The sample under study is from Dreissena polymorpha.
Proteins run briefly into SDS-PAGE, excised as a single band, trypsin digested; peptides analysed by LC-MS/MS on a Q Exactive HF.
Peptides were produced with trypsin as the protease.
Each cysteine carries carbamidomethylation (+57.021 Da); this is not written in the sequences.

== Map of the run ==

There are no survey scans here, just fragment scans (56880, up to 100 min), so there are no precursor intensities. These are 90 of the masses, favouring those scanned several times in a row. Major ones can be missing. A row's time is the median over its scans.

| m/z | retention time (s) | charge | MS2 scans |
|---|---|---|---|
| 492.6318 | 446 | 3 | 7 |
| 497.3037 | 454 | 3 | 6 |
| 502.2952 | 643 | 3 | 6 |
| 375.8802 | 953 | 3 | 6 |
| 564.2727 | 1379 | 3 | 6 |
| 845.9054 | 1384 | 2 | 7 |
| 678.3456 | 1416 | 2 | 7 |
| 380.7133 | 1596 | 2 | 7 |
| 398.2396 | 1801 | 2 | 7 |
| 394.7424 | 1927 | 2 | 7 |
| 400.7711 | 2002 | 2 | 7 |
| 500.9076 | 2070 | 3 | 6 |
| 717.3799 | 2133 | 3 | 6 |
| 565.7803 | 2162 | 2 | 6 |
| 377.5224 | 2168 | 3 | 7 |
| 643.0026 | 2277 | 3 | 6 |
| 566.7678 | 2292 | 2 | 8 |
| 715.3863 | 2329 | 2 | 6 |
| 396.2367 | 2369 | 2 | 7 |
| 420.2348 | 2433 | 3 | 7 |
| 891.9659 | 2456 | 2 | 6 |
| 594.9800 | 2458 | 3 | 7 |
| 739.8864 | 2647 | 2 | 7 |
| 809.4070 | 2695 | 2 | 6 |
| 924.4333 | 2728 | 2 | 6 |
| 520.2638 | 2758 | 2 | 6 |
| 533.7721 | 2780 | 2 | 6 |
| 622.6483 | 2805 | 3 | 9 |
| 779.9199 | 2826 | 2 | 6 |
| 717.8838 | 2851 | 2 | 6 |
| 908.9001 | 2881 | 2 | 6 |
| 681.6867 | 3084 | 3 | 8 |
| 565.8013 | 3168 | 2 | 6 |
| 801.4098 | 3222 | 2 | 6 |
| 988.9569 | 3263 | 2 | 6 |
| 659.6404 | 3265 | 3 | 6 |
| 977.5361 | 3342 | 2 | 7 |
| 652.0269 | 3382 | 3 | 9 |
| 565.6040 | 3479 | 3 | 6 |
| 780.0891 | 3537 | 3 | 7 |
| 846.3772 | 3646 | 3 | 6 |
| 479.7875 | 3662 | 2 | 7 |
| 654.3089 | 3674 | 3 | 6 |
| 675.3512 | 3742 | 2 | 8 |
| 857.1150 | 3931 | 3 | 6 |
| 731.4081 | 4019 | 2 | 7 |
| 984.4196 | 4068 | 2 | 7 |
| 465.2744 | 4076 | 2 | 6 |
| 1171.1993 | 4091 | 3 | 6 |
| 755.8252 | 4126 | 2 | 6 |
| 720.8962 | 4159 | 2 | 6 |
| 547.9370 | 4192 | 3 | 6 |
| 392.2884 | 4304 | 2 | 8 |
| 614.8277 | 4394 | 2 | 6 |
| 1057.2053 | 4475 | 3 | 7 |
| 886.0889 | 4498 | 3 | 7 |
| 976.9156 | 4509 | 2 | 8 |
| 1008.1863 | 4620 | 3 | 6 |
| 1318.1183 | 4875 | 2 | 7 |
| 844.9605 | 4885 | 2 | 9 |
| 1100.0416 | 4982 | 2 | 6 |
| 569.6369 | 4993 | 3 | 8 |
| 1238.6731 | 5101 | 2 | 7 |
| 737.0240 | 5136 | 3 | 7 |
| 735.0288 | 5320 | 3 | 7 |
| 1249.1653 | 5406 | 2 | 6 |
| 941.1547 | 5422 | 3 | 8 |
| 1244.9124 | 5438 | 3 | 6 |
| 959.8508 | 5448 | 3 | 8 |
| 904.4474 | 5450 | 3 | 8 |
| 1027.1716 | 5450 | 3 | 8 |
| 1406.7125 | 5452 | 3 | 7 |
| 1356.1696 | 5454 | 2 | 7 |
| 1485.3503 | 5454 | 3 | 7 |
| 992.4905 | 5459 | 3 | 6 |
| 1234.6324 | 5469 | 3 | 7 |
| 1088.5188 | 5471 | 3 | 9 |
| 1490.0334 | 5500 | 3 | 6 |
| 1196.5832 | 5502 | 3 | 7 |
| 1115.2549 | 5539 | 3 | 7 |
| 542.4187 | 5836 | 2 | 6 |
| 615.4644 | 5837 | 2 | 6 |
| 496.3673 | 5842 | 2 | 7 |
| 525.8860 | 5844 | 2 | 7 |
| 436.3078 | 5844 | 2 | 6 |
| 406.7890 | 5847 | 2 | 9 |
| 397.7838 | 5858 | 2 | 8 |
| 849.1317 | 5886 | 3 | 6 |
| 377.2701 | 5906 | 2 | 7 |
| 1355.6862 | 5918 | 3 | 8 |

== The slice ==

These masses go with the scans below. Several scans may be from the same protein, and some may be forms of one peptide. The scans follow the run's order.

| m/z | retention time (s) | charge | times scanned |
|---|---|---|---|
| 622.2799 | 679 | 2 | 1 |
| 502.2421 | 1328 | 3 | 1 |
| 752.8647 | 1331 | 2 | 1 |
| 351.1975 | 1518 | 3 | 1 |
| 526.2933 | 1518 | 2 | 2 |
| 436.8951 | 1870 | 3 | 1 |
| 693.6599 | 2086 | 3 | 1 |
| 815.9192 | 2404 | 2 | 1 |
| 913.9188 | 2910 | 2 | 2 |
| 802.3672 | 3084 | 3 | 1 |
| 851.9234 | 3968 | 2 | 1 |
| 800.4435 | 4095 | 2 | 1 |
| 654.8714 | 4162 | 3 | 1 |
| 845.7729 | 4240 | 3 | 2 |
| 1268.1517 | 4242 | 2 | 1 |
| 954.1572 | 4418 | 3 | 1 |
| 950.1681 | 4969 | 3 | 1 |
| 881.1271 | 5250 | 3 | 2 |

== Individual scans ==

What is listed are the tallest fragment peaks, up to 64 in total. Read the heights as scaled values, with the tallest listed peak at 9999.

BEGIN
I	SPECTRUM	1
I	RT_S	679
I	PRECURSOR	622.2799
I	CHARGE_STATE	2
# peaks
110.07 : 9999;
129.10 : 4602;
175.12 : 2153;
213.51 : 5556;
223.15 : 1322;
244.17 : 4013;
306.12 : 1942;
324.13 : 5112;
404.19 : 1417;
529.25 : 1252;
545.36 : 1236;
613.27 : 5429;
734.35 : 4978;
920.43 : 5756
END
Sequence: EGHWSKDCPK - 99%
Source protein: Uncharacterized protein (DPMN_101644, A0A9D4LI39)
Annotation:
ion	m/z
y(2)	244.17
y(3)	404.19
y(6)	734.35
y(7)	920.43
y(8) 2+	529.25
b(3)	324.13
y(1)-H2O	129.10
b(3)-H2O	306.12
precursor-H2O 2+	613.27
Imm-H	110.07

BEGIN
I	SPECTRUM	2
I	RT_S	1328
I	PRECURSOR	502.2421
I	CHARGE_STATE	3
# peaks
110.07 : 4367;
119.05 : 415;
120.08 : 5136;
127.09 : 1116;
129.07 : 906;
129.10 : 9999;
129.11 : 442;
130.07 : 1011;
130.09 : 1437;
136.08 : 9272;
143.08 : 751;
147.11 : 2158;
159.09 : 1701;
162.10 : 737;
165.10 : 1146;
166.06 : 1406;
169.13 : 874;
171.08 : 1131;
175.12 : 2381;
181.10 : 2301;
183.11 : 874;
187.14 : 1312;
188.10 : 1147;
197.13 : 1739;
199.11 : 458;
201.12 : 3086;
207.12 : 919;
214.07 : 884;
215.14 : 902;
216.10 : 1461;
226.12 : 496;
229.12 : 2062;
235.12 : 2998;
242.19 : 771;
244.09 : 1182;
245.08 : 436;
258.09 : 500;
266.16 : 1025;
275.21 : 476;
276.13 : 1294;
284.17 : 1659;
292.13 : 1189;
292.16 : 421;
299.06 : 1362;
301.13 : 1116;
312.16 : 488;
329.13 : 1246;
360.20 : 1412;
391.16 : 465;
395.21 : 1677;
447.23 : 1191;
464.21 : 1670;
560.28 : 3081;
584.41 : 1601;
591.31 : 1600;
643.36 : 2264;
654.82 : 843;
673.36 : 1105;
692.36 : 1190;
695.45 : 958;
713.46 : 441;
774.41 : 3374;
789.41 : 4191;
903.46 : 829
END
Sequence: FQDQQSQPVYHK - 99%
Source protein: Group XV phospholipase A2 (DPMN_173635, A0A9D4IH45)
Annotation:
ion	m/z
y(1)	147.11
y(2)	284.17
y(3)	447.23
y(5)	643.36
b(2)	276.13
b(3)	391.16
y(1)-H2O	129.10
y(1)-NH3	130.09
y(2)-H2O	266.16
Imm-H	110.07
Imm-F	120.08
Imm-Y	136.08

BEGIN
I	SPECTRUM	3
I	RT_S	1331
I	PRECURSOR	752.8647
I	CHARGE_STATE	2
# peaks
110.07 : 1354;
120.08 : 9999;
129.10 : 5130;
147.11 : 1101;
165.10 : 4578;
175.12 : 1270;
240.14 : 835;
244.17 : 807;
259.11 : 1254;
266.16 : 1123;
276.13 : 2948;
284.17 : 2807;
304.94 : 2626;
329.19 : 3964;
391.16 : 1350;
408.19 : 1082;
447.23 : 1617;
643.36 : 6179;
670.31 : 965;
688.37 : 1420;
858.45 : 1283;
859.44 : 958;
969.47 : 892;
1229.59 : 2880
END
The same neutral mass as scan 2, at another charge and at about the same time. Recurring here: scan 2's b(2), b(3), y(1), y(2), y(3) and y(5).
Sequence: FQDQQSQPVYHK - 99%
Source protein: Group XV phospholipase A2 (DPMN_173635, A0A9D4IH45)
Annotation:
ion	m/z
y(1)	147.11
y(2)	284.17
y(3)	447.23
y(5)	643.36
y(7)	858.45
y(10)	1229.59
b(2)	276.13
b(3)	391.16
y(1)-H2O	129.10
y(2)-H2O	266.16
y(8)-NH3	969.47
y(11)-H2O 2+	670.31
b(2)-NH3	259.11
Imm-H	110.07
Imm-F	120.08

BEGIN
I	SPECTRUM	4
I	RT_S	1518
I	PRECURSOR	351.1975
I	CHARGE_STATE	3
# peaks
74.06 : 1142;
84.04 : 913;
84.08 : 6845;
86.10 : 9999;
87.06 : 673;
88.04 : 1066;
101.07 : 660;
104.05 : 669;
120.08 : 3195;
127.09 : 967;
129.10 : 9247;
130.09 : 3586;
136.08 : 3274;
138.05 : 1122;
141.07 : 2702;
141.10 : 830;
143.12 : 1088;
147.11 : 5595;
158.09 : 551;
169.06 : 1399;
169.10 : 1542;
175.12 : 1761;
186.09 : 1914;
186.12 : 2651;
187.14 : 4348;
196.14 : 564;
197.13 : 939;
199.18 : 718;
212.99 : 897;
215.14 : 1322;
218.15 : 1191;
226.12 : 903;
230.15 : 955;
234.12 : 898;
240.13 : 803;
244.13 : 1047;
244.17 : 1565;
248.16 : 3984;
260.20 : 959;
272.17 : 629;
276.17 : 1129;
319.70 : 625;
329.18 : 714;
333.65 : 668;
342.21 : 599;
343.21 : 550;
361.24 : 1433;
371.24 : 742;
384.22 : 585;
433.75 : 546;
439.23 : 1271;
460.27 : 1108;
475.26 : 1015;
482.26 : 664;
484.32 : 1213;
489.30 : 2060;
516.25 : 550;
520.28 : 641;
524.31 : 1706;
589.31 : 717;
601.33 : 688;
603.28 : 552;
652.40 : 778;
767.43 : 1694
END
Sequence: ANVDKYITK - 99%
Source protein: Tubulin polymerization-promoting protein family member 3 (DPMN_035444, A0A9D4MAK8)
Annotation:
ion	m/z
y(1)	147.11
y(1) 2+	74.06
y(2)	248.16
y(3)	361.24
y(4)	524.31
y(5)	652.40
y(6)	767.43
y(6) 2+	384.22
y(7) 2+	433.75
b(2)	186.09
y(1)-H2O	129.10
y(1)-NH3	130.09
y(2)-H2O	230.15
y(8)-NH3 2+	482.26
b(2)-NH3	169.06
a(2)	158.09
int. DKYI	520.28
Imm-K-NH3	84.08
Imm-L/I	86.10
Imm-N	87.06
Imm-D	88.04
Imm-Y	136.08

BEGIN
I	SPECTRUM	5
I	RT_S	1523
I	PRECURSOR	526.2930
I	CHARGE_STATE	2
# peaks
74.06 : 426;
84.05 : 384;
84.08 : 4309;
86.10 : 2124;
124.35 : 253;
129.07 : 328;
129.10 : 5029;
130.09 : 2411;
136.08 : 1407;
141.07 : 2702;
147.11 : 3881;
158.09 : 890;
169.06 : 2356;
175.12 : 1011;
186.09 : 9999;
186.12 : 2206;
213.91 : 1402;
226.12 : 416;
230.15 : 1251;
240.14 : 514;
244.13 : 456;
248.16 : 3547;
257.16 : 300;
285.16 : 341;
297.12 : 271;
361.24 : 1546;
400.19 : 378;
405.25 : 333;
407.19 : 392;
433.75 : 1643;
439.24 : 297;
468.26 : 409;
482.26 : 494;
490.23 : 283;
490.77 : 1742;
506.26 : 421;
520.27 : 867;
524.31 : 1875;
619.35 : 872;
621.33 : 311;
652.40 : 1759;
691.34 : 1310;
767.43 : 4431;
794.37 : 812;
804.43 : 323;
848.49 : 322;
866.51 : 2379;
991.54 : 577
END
The same neutral mass as scan 4, in a different charge state and at about the same time. Recurring here: that scan's b(2), y(1), y(2), y(3), y(4), y(5), y(6) and y(7) 2+.
Sequence: ANVDKYITK - 99%
Source protein: Tubulin polymerization-promoting protein family member 3 (DPMN_035444, A0A9D4MAK8)
Annotation:
ion	m/z
y(1)	147.11
y(2)	248.16
y(3)	361.24
y(4)	524.31
y(5)	652.40
y(6)	767.43
y(7)	866.51
y(7) 2+	433.75
y(8) 2+	490.77
b(2)	186.09
b(3)	285.16
b(4)	400.19
b(6)	691.34
b(7)	804.43
y(1)-H2O	129.10
y(1)-NH3	130.09
y(2)-H2O	230.15
y(7)-H2O	848.49
y(8)-NH3 2+	482.26
b(2)-NH3	169.06
a(2)	158.09
a(3)	257.16
int. DK	244.13
int. KYI	405.25
int. DKY	407.19
int. VDKY	506.26
int. DKYI	520.27
Imm-T	74.06
Imm-K-NH3	84.08
Imm-L/I	86.10
Imm-Y	136.08

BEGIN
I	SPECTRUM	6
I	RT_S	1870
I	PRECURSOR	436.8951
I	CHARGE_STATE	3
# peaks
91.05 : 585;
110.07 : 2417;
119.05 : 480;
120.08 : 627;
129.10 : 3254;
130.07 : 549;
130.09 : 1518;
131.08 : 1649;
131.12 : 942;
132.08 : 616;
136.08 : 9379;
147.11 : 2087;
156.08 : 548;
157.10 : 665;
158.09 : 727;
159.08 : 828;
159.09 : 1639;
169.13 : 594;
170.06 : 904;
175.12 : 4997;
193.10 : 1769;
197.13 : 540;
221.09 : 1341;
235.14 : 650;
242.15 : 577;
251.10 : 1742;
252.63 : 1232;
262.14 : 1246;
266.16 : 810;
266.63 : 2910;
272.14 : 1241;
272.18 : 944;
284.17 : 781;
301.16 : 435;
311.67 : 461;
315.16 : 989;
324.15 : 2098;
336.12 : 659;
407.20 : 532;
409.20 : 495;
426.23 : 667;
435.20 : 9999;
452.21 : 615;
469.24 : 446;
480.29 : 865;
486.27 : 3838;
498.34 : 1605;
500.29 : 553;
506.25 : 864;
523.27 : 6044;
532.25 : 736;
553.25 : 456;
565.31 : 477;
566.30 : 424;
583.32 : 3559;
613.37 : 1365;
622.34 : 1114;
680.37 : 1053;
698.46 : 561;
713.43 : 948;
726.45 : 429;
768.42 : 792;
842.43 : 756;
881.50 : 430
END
Sequence: DRYPPPPPVDR - 99%
Source protein: Uncharacterized protein (DPMN_101644, A0A9D4LI39)
Annotation:
ion	m/z
y(1)	175.12
y(4)	486.27
y(5)	583.32
y(6)	680.37
b(2)	272.14
b(3)	435.20
b(4)	532.25
b(4) 2+	266.63
b(5) 2+	315.16
y(1)-NH3	158.09
y(4)-NH3	469.24
y(5)-H2O	565.31
y(5)-NH3	566.30
a(3)	407.20
int. PV-CO	169.13
int. PV	197.13
Imm-Y	136.08

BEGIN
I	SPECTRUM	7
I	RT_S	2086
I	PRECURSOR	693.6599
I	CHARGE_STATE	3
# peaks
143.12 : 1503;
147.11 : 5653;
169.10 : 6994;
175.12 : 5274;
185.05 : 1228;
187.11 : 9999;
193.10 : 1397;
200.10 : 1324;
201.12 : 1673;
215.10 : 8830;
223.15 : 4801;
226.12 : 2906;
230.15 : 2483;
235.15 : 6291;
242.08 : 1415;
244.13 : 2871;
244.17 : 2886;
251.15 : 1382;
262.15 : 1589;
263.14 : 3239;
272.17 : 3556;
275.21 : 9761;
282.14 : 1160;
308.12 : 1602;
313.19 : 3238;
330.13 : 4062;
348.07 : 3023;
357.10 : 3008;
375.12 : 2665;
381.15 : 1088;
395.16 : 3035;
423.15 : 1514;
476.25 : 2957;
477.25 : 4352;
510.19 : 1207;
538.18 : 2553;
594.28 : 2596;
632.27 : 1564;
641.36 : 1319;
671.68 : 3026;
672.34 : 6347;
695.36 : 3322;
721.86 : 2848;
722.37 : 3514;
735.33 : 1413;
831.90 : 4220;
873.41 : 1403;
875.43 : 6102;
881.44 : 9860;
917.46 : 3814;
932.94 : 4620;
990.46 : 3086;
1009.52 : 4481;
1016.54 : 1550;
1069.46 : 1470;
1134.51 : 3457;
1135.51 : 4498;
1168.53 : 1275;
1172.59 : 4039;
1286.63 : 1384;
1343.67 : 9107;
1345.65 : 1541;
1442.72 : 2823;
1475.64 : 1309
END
Sequence: VDDSGYVGNYKGEGTFDKK - 99%
Source protein: Tubulin polymerization-promoting protein family member 3 (DPMN_035444, A0A9D4MAK8)
Annotation:
ion	m/z
y(1)	147.11
y(2)	275.21
y(6)	695.36
y(8)	881.44
y(9)	1009.52
y(10)	1172.59
y(11)	1286.63
y(12)	1343.67
y(12) 2+	672.34
y(13)	1442.72
y(13) 2+	721.86
y(15) 2+	831.90
y(16) 2+	875.43
y(17) 2+	932.94
y(18) 2+	990.46
b(2)	215.10
b(3)	330.13
a(2)	187.11
int. YV-CO	235.15
int. DK	244.13
int. YV	263.14
int. SGY	308.12
int. DDSG	375.12
int. DSGY	423.15
y(13) 2+ 13C	722.37

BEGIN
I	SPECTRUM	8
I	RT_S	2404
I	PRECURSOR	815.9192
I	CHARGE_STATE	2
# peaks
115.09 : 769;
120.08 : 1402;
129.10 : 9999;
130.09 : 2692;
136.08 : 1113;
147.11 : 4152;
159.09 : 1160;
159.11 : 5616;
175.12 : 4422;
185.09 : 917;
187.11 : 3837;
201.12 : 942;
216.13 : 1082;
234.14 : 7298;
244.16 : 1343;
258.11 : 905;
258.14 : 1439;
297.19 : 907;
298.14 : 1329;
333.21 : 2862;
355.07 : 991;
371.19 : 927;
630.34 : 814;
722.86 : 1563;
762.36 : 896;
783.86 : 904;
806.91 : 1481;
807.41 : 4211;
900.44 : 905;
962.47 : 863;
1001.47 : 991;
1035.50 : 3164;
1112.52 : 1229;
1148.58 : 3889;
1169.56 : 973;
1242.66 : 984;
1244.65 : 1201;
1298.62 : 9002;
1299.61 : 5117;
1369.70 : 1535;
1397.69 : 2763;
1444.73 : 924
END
Sequence: SVAEELDRTPAEVSK - 99%
Source protein: Splicing factor 3B subunit 3 (DPMN_172961, A0A9D4IF30)
Annotation:
ion	m/z
y(1)	147.11
y(2)	234.14
y(3)	333.21
y(6)	630.34
y(11)	1244.65
y(13)	1444.73
y(13) 2+	722.86
b(2)	187.11
b(3)	258.14
b(8)	900.44
b(9)	1001.47
b(11)	1169.56
b(12)	1298.62
b(13)	1397.69
y(1)-H2O	129.10
y(1)-NH3	130.09
y(2)-H2O	216.13
a(2)	159.11
a(13)	1369.70
precursor-H2O 2+	806.91
precursor-NH3 2+	807.41
int. PAE	298.14

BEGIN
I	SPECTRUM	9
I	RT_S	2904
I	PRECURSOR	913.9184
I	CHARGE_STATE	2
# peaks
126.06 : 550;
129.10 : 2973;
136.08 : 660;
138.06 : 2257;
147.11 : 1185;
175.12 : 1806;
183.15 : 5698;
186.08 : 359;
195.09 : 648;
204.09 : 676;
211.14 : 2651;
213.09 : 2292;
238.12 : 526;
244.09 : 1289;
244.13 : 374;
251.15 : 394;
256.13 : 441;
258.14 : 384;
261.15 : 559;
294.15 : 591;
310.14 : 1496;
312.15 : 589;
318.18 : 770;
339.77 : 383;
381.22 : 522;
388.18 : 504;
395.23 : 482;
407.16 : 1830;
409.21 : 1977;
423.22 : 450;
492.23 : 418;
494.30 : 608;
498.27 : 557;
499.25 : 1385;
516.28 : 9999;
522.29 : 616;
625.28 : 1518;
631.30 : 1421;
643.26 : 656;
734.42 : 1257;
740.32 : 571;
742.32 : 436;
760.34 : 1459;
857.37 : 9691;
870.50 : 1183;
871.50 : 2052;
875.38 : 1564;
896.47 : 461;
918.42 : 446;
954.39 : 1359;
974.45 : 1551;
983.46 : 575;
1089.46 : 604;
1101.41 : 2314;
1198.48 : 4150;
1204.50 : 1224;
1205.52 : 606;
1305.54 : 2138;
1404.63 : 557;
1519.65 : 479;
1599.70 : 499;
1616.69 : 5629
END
Sequence: LPPDVTDDVDEDPTGNK - 99%
Source protein: Splicing factor 3B subunit 3 (DPMN_172961, A0A9D4IF30)
Annotation:
ion	m/z
y(1)	147.11
y(2)	261.15
y(3)	318.18
y(5)	516.28
y(6)	631.30
y(7)	760.34
y(8)	875.38
y(9)	974.45
y(10)	1089.46
y(11)	1204.50
y(12)	1305.54
y(13)	1404.63
y(14)	1519.65
y(15)	1616.69
y(16) 2+	857.37
b(2)	211.14
b(4)	423.22
b(5)	522.29
y(1)-H2O	129.10
y(2)-NH3	244.13
y(5)-H2O	498.27
y(5)-NH3	499.25
a(2)	183.15
a(4)	395.23
a(5)	494.30
int. PD	213.09
int. PPD	310.14
int. PDV	312.15
int. PPDV	409.21
int. PPDVTD	625.28
int. PDVTDD	643.26

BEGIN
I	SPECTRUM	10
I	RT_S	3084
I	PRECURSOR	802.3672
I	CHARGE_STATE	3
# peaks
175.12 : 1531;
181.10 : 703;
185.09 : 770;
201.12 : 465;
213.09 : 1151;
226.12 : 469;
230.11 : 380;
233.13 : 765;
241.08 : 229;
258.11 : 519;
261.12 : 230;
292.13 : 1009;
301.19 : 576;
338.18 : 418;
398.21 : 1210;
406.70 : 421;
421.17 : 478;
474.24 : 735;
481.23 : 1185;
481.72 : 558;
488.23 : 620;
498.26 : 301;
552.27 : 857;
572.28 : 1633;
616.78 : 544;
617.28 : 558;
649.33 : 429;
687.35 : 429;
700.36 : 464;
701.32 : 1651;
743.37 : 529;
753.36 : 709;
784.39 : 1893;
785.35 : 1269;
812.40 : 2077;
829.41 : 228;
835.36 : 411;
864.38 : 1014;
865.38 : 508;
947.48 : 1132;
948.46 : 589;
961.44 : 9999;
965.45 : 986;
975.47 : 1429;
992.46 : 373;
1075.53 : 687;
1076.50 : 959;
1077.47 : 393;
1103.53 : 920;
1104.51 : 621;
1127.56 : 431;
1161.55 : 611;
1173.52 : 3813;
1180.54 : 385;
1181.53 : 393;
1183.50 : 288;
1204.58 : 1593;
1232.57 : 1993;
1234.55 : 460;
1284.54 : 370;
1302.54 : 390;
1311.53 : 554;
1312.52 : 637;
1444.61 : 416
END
Sequence: GPSRPPGYYQEPDPYEAYYR - 99%
Source protein: Uncharacterized protein (DPMN_101644, A0A9D4LI39)
Annotation:
ion	m/z
y(1)	175.12
y(2)	338.18
y(4)	572.28
y(5)	701.32
y(6)	864.38
y(7)	961.44
y(7) 2+	481.23
y(9)	1173.52
y(10)	1302.54
b(4)	398.21
b(7)	649.33
b(8)	812.40
b(8) 2+	406.70
b(9)	975.47
b(9) 2+	488.23
b(10)	1103.53
b(10) 2+	552.27
b(11)	1232.57
b(11) 2+	616.78
y(10)-H2O	1284.54
a(9)	947.48
a(10)	1075.53
a(11)	1204.58
int. PS	185.09
int. PD	213.09
int. QE-CO	230.11
int. PY-CO	233.13
int. QE	258.11
int. PY	261.12
int. YQ	292.13
b(11) 2+ 13C	617.28

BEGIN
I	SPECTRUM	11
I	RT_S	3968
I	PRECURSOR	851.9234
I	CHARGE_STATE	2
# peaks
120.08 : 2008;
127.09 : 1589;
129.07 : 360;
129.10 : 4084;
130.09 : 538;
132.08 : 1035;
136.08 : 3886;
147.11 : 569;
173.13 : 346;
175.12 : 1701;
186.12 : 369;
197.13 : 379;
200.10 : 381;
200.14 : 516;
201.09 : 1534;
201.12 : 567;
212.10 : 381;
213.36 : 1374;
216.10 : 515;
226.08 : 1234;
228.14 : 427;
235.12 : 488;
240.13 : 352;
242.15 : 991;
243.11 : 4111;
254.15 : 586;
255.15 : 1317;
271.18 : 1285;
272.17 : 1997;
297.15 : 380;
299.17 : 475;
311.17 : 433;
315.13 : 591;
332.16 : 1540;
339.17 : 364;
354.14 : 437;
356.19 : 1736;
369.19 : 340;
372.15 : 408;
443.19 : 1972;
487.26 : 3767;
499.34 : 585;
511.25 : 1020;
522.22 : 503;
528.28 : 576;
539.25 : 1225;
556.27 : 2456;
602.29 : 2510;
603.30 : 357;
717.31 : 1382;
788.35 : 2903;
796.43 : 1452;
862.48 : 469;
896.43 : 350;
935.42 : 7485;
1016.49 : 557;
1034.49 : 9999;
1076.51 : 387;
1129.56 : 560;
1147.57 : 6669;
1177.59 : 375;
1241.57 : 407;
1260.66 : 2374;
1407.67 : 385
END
Sequence: AENQLIVFADDTNPR - 99%
Source protein: Splicing factor 3B subunit 3 (DPMN_172961, A0A9D4IF30)
Annotation:
ion	m/z
y(1)	175.12
y(2)	272.17
y(4)	487.26
y(5)	602.29
y(6)	717.31
y(7)	788.35
y(8)	935.42
y(9)	1034.49
y(10)	1147.57
y(11)	1260.66
b(2)	201.09
b(3)	315.13
b(4)	443.19
b(5)	556.27
y(2)-NH3	255.15
y(3)-NH3	369.19
y(10)-H2O	1129.56
b(5)-NH3	539.25
a(5)	528.28
int. NP	212.10
int. TN	216.10
int. QL	242.15
int. NQ	243.11
int. ENQ-H2O	354.14
int. NQL	356.19
int. ENQ	372.15
Imm-F	120.08

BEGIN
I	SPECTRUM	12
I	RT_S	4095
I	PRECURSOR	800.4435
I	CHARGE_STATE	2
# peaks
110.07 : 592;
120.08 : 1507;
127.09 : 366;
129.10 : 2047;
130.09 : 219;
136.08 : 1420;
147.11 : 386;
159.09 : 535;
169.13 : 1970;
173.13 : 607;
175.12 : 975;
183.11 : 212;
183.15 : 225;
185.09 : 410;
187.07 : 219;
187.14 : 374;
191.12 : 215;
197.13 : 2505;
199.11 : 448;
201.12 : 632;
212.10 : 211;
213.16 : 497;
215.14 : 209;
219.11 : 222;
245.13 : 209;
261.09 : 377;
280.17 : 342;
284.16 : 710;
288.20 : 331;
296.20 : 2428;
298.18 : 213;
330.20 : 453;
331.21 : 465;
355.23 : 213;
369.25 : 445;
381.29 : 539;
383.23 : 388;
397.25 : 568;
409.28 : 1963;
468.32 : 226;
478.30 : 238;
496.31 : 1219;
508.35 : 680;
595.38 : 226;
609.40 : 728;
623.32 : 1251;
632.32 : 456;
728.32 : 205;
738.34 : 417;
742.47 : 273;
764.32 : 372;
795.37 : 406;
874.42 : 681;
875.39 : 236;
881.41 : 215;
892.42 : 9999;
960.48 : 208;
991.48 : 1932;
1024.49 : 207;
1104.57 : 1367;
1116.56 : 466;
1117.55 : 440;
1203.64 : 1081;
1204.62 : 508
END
Sequence: LSPVVLVPGDGGSQFK - 99%
Source protein: Group XV phospholipase A2 (DPMN_173635, A0A9D4IH45)
Annotation:
ion	m/z
y(1)	147.11
y(6)	623.32
y(7)	738.34
y(8)	795.37
y(9)	892.42
y(10)	991.48
y(11)	1104.57
y(12)	1203.64
b(2)	201.12
b(3)	298.18
b(4)	397.25
b(5)	496.31
b(6)	609.40
y(1)-H2O	129.10
y(1)-NH3	130.09
y(9)-NH3	875.39
b(2)-H2O	183.11
b(3)-H2O	280.17
b(5)-H2O	478.30
a(2)	173.13
a(4)	369.25
a(5)	468.32
int. PV-CO	169.13
int. SP	185.09
int. PV	197.13
int. VL	213.16
int. SPV	284.16
int. PVV	296.20
int. SPVV	383.23
int. PVVL	409.28
int. PVVLV	508.35
Imm-F	120.08

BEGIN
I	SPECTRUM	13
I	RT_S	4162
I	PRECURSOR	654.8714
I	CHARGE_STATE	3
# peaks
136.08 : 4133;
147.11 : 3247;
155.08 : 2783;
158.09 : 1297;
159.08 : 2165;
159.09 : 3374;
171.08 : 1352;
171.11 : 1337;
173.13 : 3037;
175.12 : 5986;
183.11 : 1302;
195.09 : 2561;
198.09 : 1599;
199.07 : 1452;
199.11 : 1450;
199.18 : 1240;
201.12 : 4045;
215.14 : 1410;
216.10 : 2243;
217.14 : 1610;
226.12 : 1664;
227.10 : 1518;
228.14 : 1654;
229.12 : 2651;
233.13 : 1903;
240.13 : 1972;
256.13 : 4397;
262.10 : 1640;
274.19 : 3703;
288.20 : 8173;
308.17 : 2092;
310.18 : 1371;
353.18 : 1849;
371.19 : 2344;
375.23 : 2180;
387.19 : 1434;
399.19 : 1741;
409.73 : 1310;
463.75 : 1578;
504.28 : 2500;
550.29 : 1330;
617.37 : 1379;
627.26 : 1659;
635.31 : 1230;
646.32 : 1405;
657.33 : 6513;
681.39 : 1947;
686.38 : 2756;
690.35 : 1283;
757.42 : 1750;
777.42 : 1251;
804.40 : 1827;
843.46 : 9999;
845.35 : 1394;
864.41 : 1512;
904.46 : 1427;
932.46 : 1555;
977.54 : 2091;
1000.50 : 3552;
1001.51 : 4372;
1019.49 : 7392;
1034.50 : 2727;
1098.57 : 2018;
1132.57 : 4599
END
Sequence: none found

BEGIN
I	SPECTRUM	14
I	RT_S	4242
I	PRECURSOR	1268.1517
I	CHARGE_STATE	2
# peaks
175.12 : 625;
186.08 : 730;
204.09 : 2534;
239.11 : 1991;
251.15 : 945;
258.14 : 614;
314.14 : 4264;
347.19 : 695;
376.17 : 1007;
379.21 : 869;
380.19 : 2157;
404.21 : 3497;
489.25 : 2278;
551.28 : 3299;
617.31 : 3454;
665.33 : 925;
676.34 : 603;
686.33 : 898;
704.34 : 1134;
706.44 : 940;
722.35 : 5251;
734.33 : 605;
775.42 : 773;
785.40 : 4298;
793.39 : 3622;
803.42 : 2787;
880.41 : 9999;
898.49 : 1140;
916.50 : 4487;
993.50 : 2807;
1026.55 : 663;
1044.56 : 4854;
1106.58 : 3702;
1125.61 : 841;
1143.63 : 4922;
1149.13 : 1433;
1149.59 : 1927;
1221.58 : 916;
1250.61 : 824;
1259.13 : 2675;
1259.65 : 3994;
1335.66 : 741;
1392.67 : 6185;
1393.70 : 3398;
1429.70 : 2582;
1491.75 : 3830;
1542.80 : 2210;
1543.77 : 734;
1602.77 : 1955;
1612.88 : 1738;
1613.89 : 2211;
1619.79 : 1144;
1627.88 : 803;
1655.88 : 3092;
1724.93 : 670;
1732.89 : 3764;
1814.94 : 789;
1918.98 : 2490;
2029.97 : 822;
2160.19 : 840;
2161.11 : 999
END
Sequence: HTHLQSVLQVGNDLISAGNFGAEK - 99%
Source protein: Uncharacterized protein (DPMN_099620, A0A9D4R7E4)
Annotation:
ion	m/z
y(3)	347.19
y(4)	404.21
y(5)	551.28
y(6)	665.33
y(7)	722.35
y(8)	793.39
y(9)	880.41
y(10)	993.50
y(11)	1106.58
y(13)	1335.66
y(14)	1392.67
y(15)	1491.75
y(16)	1619.79
y(17)	1732.89
y(19)	1918.98
b(2)	239.11
b(3)	376.17
b(4)	489.25
b(5)	617.31
b(6)	704.34
b(7)	803.42
b(8)	916.50
b(9)	1044.56
b(10)	1143.63
b(13)	1429.70
b(14)	1542.80
b(15)	1655.88
y(2)-H2O	258.14
y(16)-NH3	1602.77
y(18)-NH3	1814.94
b(6)-H2O	686.33
b(7)-H2O	785.40
b(8)-H2O	898.49
b(9)-H2O	1026.55
b(10)-H2O	1125.61
a(7)	775.42
precursor-H2O 2+	1259.13
precursor-NH3 2+	1259.65
int. HL	251.15
int. HLQ	379.21

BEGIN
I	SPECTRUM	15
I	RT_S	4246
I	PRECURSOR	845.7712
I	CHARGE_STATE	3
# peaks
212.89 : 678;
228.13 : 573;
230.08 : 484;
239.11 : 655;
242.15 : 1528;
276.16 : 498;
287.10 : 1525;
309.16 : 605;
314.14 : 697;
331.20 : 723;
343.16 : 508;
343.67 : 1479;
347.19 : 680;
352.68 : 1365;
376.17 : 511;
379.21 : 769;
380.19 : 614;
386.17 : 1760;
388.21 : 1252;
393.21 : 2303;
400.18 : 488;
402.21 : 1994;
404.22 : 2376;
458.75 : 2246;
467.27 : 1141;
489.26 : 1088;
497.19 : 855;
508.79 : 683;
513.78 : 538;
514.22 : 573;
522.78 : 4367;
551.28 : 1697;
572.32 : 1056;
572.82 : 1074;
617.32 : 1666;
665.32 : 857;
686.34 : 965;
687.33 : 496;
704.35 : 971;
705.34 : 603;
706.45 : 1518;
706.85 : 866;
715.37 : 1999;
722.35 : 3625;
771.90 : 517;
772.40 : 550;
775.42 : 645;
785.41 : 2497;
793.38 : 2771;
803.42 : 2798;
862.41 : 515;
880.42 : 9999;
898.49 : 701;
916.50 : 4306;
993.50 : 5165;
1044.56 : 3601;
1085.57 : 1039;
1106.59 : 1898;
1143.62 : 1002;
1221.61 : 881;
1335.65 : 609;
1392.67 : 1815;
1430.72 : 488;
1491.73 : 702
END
Same neutral mass as scan 14, in a different charge state and at about the same time. Recurring here: scan 14's y(7), y(8), y(9), y(10), y(11), y(13), y(14) and y(15).
Sequence: HTHLQSVLQVGNDLISAGNFGAEK - 99%
Source protein: Uncharacterized protein (DPMN_099620, A0A9D4R7E4)
Annotation:
ion	m/z
y(2)	276.16
y(3)	347.19
y(4)	404.22
y(5)	551.28
y(6)	665.32
y(7)	722.35
y(8)	793.38
y(9)	880.42
y(10)	993.50
y(11)	1106.59
y(12)	1221.61
y(13)	1335.65
y(14)	1392.67
y(15)	1491.73
b(2)	239.11
b(3)	376.17
b(4)	489.26
b(5)	617.32
b(5) 2+	309.16
b(6)	704.35
b(6) 2+	352.68
b(7)	803.42
b(7) 2+	402.21
b(8)	916.50
b(8) 2+	458.75
b(9)	1044.56
b(9) 2+	522.78
b(10)	1143.62
b(10) 2+	572.32
b(13) 2+	715.37
b(14) 2+	771.90
y(9)-H2O	862.41
b(6)-H2O	686.34
b(6)-H2O 2+	343.67
b(7)-H2O	785.41
b(7)-H2O 2+	393.21
b(8)-H2O	898.49
b(9)-H2O 2+	513.78
b(13)-NH3 2+	706.85
a(7)	775.42
int. QV	228.13
int. ND	230.08
int. LQ	242.15
int. GND	287.10
int. NDL	343.16
int. HLQ	379.21
int. VGND	386.17
int. GNDL	400.18
b(10) 2+ 13C	572.82
b(14) 2+ 13C	772.40

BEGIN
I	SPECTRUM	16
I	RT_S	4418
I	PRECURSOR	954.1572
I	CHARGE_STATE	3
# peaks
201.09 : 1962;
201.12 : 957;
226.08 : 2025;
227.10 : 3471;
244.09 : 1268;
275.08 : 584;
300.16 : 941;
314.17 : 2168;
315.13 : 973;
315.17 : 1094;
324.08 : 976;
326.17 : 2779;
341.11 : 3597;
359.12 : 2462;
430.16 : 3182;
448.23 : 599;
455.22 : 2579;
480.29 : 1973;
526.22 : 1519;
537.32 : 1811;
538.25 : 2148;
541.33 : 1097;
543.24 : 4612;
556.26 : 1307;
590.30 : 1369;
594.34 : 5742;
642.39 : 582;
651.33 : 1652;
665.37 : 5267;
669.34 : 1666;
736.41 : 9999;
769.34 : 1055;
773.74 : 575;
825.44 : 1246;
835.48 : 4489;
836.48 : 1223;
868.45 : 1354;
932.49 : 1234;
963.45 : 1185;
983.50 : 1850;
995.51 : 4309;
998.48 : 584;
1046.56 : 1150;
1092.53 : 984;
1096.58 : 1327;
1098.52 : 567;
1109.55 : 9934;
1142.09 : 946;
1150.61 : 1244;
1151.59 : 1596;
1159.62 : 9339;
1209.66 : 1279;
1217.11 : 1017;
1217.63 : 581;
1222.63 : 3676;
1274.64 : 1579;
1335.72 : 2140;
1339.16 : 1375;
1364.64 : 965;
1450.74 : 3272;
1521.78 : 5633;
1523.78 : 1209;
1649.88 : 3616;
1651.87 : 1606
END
Sequence: LAENDPEVETIKADLINCVAAGGPHVK - 99%
Source protein: Tubulin polymerization-promoting protein family member 3 (DPMN_035444, A0A9D4MAK8)
Annotation:
ion	m/z
y(4)	480.29
y(5)	537.32
y(6)	594.34
y(7)	665.37
y(8)	736.41
y(9)	835.48
y(10)	995.51
y(11)	1109.55
y(12)	1222.63
y(13)	1335.72
y(14)	1450.74
y(15)	1521.78
y(16)	1649.88
y(16) 2+	825.44
y(20) 2+	1046.56
y(22) 2+	1159.62
y(23) 2+	1217.11
b(3)	314.17
b(5)	543.24
b(7)	769.34
y(11)-NH3	1092.53
y(22)-H2O 2+	1150.61
b(5)-NH3	526.22
int. AE	201.09
int. EN-H2O	226.08
int. PE	227.10
int. EN	244.09
int. NC	275.08
int. ADL	300.16
int. AEN	315.13
int. KAD	315.17
int. PEV	326.17
int. END-H2O	341.11
int. END	359.12
int. AEND	430.16
int. PEVE	455.22
int. PEVET	556.26
int. PEVETI	669.34

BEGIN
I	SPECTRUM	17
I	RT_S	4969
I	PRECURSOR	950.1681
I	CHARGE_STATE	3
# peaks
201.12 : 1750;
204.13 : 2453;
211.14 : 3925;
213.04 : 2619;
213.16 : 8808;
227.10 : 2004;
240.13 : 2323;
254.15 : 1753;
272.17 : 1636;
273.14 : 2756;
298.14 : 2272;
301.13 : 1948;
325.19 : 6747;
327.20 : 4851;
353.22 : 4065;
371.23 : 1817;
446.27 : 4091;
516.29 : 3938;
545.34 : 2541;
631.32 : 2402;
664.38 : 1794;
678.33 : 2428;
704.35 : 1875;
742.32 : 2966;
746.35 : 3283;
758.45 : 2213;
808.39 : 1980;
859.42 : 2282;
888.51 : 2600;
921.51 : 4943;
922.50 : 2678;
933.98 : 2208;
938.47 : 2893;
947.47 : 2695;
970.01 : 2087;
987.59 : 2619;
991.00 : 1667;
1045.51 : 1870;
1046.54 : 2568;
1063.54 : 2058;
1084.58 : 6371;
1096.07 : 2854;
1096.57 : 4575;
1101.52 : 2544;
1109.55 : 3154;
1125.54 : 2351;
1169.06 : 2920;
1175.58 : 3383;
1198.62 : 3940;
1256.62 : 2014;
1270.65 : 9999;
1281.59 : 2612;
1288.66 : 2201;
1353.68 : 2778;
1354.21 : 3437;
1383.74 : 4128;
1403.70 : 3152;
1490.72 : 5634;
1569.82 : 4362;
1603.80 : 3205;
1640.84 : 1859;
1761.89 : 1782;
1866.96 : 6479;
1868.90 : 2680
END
Sequence: VIGTVGEPINPEAWLWYYNVVGNKK via the M+2 peak - 95%
Source protein: Acetyl-coenzyme A synthetase (DPMN_081476, A0A9D3Y8W3)
Annotation:
ion	m/z
y(4)	446.27
y(5)	545.34
y(7)	758.45
y(8)	921.51
y(9)	1084.58
y(10)	1270.65
y(11)	1383.74
y(12)	1569.82
y(13)	1640.84
y(15)	1866.96
y(15) 2+	933.98
y(16) 2+	991.00
y(18) 2+	1096.07
b(2)	213.16
b(4)	371.23
b(4)-H2O	353.22
int. PEA	298.14
int. PIN	325.19
y(18) 2+ 13C	1096.57

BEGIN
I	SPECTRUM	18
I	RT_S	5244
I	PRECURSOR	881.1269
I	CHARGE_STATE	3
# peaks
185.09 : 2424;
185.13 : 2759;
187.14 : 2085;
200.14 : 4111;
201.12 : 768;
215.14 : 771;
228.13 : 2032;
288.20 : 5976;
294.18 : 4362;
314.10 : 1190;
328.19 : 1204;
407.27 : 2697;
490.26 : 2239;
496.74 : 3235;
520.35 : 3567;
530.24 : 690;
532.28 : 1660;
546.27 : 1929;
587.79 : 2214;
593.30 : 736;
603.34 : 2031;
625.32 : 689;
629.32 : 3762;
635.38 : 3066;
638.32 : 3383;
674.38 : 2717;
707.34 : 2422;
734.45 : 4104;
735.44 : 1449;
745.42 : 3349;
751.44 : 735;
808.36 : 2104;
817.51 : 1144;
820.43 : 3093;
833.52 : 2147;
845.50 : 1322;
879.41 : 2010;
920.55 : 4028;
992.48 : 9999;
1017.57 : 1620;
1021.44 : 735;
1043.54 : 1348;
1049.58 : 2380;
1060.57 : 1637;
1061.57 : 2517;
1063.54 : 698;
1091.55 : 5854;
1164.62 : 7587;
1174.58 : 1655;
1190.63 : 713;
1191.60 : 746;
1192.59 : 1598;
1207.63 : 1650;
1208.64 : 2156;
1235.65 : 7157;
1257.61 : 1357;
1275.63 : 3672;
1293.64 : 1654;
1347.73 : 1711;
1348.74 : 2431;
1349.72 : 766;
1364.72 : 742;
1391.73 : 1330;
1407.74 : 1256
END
Sequence: IAVGDHNIGDVTTLADESVVDLLFK - 99%
Source protein: Acetyl-coenzyme A synthetase (DPMN_081476, A0A9D3Y8W3)
Annotation:
ion	m/z
y(2)	294.18
y(3)	407.27
y(4)	520.35
y(5)	635.38
y(6)	734.45
y(7)	833.52
y(8)	920.55
y(9)	1049.58
y(10)	1164.62
y(11)	1235.65
y(12)	1348.74
b(2)	185.13
b(6)	593.30
b(7)	707.34
b(8)	820.43
b(10)	992.48
b(10) 2+	496.74
b(11)	1091.55
b(11) 2+	546.27
b(12)	1192.59
b(13)	1293.64
b(12)-H2O 2+	587.79
b(13)-H2O	1275.63
b(13)-H2O 2+	638.32
int. TL-CO	187.14
int. NI-CO	200.14
int. VT	201.12
int. TL	215.14
int. NI	228.13
int. VDL	328.19

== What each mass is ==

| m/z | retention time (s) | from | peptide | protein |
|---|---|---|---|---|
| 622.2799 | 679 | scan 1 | EGHWSKDCPK | Uncharacterized protein (A0A9D4LI39) |
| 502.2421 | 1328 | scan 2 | FQDQQSQPVYHK | Group XV phospholipase A2 (A0A9D4IH45) |
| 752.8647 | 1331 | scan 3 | FQDQQSQPVYHK | Group XV phospholipase A2 (A0A9D4IH45) |
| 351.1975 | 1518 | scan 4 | ANVDKYITK | Tubulin polymerization-promoting protein family member 3 (A0A9D4MAK8) |
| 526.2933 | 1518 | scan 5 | ANVDKYITK | Tubulin polymerization-promoting protein family member 3 (A0A9D4MAK8) |
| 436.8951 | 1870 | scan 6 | DRYPPPPPVDR | Uncharacterized protein (A0A9D4LI39) |
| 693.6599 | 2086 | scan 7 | VDDSGYVGNYKGEGTFDKK | Tubulin polymerization-promoting protein family member 3 (A0A9D4MAK8) |
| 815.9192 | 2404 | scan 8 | SVAEELDRTPAEVSK | Splicing factor 3B subunit 3 (A0A9D4IF30) |
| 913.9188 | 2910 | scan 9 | LPPDVTDDVDEDPTGNK | Splicing factor 3B subunit 3 (A0A9D4IF30) |
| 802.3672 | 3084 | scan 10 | GPSRPPGYYQEPDPYEAYYR | Uncharacterized protein (A0A9D4LI39) |
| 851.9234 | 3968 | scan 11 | AENQLIVFADDTNPR | Splicing factor 3B subunit 3 (A0A9D4IF30) |
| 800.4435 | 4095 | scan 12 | LSPVVLVPGDGGSQFK | Group XV phospholipase A2 (A0A9D4IH45) |
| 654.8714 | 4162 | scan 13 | no label | - |
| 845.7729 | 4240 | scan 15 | HTHLQSVLQVGNDLISAGNFGAEK | Uncharacterized protein (A0A9D4R7E4) |
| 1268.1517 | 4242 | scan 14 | HTHLQSVLQVGNDLISAGNFGAEK | Uncharacterized protein (A0A9D4R7E4) |
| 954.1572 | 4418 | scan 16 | LAENDPEVETIKADLINCVAAGGPHVK | Tubulin polymerization-promoting protein family member 3 (A0A9D4MAK8) |
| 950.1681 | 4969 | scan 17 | VIGTVGEPINPEAWLWYYNVVGNKK via the M+2 peak | Acetyl-coenzyme A synthetase (A0A9D3Y8W3) |
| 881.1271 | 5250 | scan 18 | IAVGDHNIGDVTTLADESVVDLLFK | Acetyl-coenzyme A synthetase (A0A9D3Y8W3) |

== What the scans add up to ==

- Scans 1, 6 and 10: 3 peptides of Uncharacterized protein (DPMN_101644, A0A9D4LI39). These scans cover residues 114-154 of its 215 residues.
- Scans 2, 3 and 12: 2 peptides of Group XV phospholipase A2 (DPMN_173635, A0A9D4IH45). These scans cover residues 24-39 and 365-376 of its 403 residues.
- Scans 4, 5, 7 and 16: 3 peptides of Tubulin polymerization-promoting protein family member 3 (DPMN_035444, A0A9D4MAK8). These scans cover residues 74-82, 97-123 and 166-184 of its 184 residues.
- Scans 8, 9 and 11: 3 peptides of Splicing factor 3B subunit 3 (DPMN_172961, A0A9D4IF30). These scans cover residues 1016-1030, 1057-1073 and 1191-1205 of its 1216 residues.
- Scans 17 and 18: 2 peptides of Acetyl-coenzyme A synthetase (DPMN_081476, A0A9D3Y8W3). These scans cover residues 417-441 and 653-677 of its 683 residues.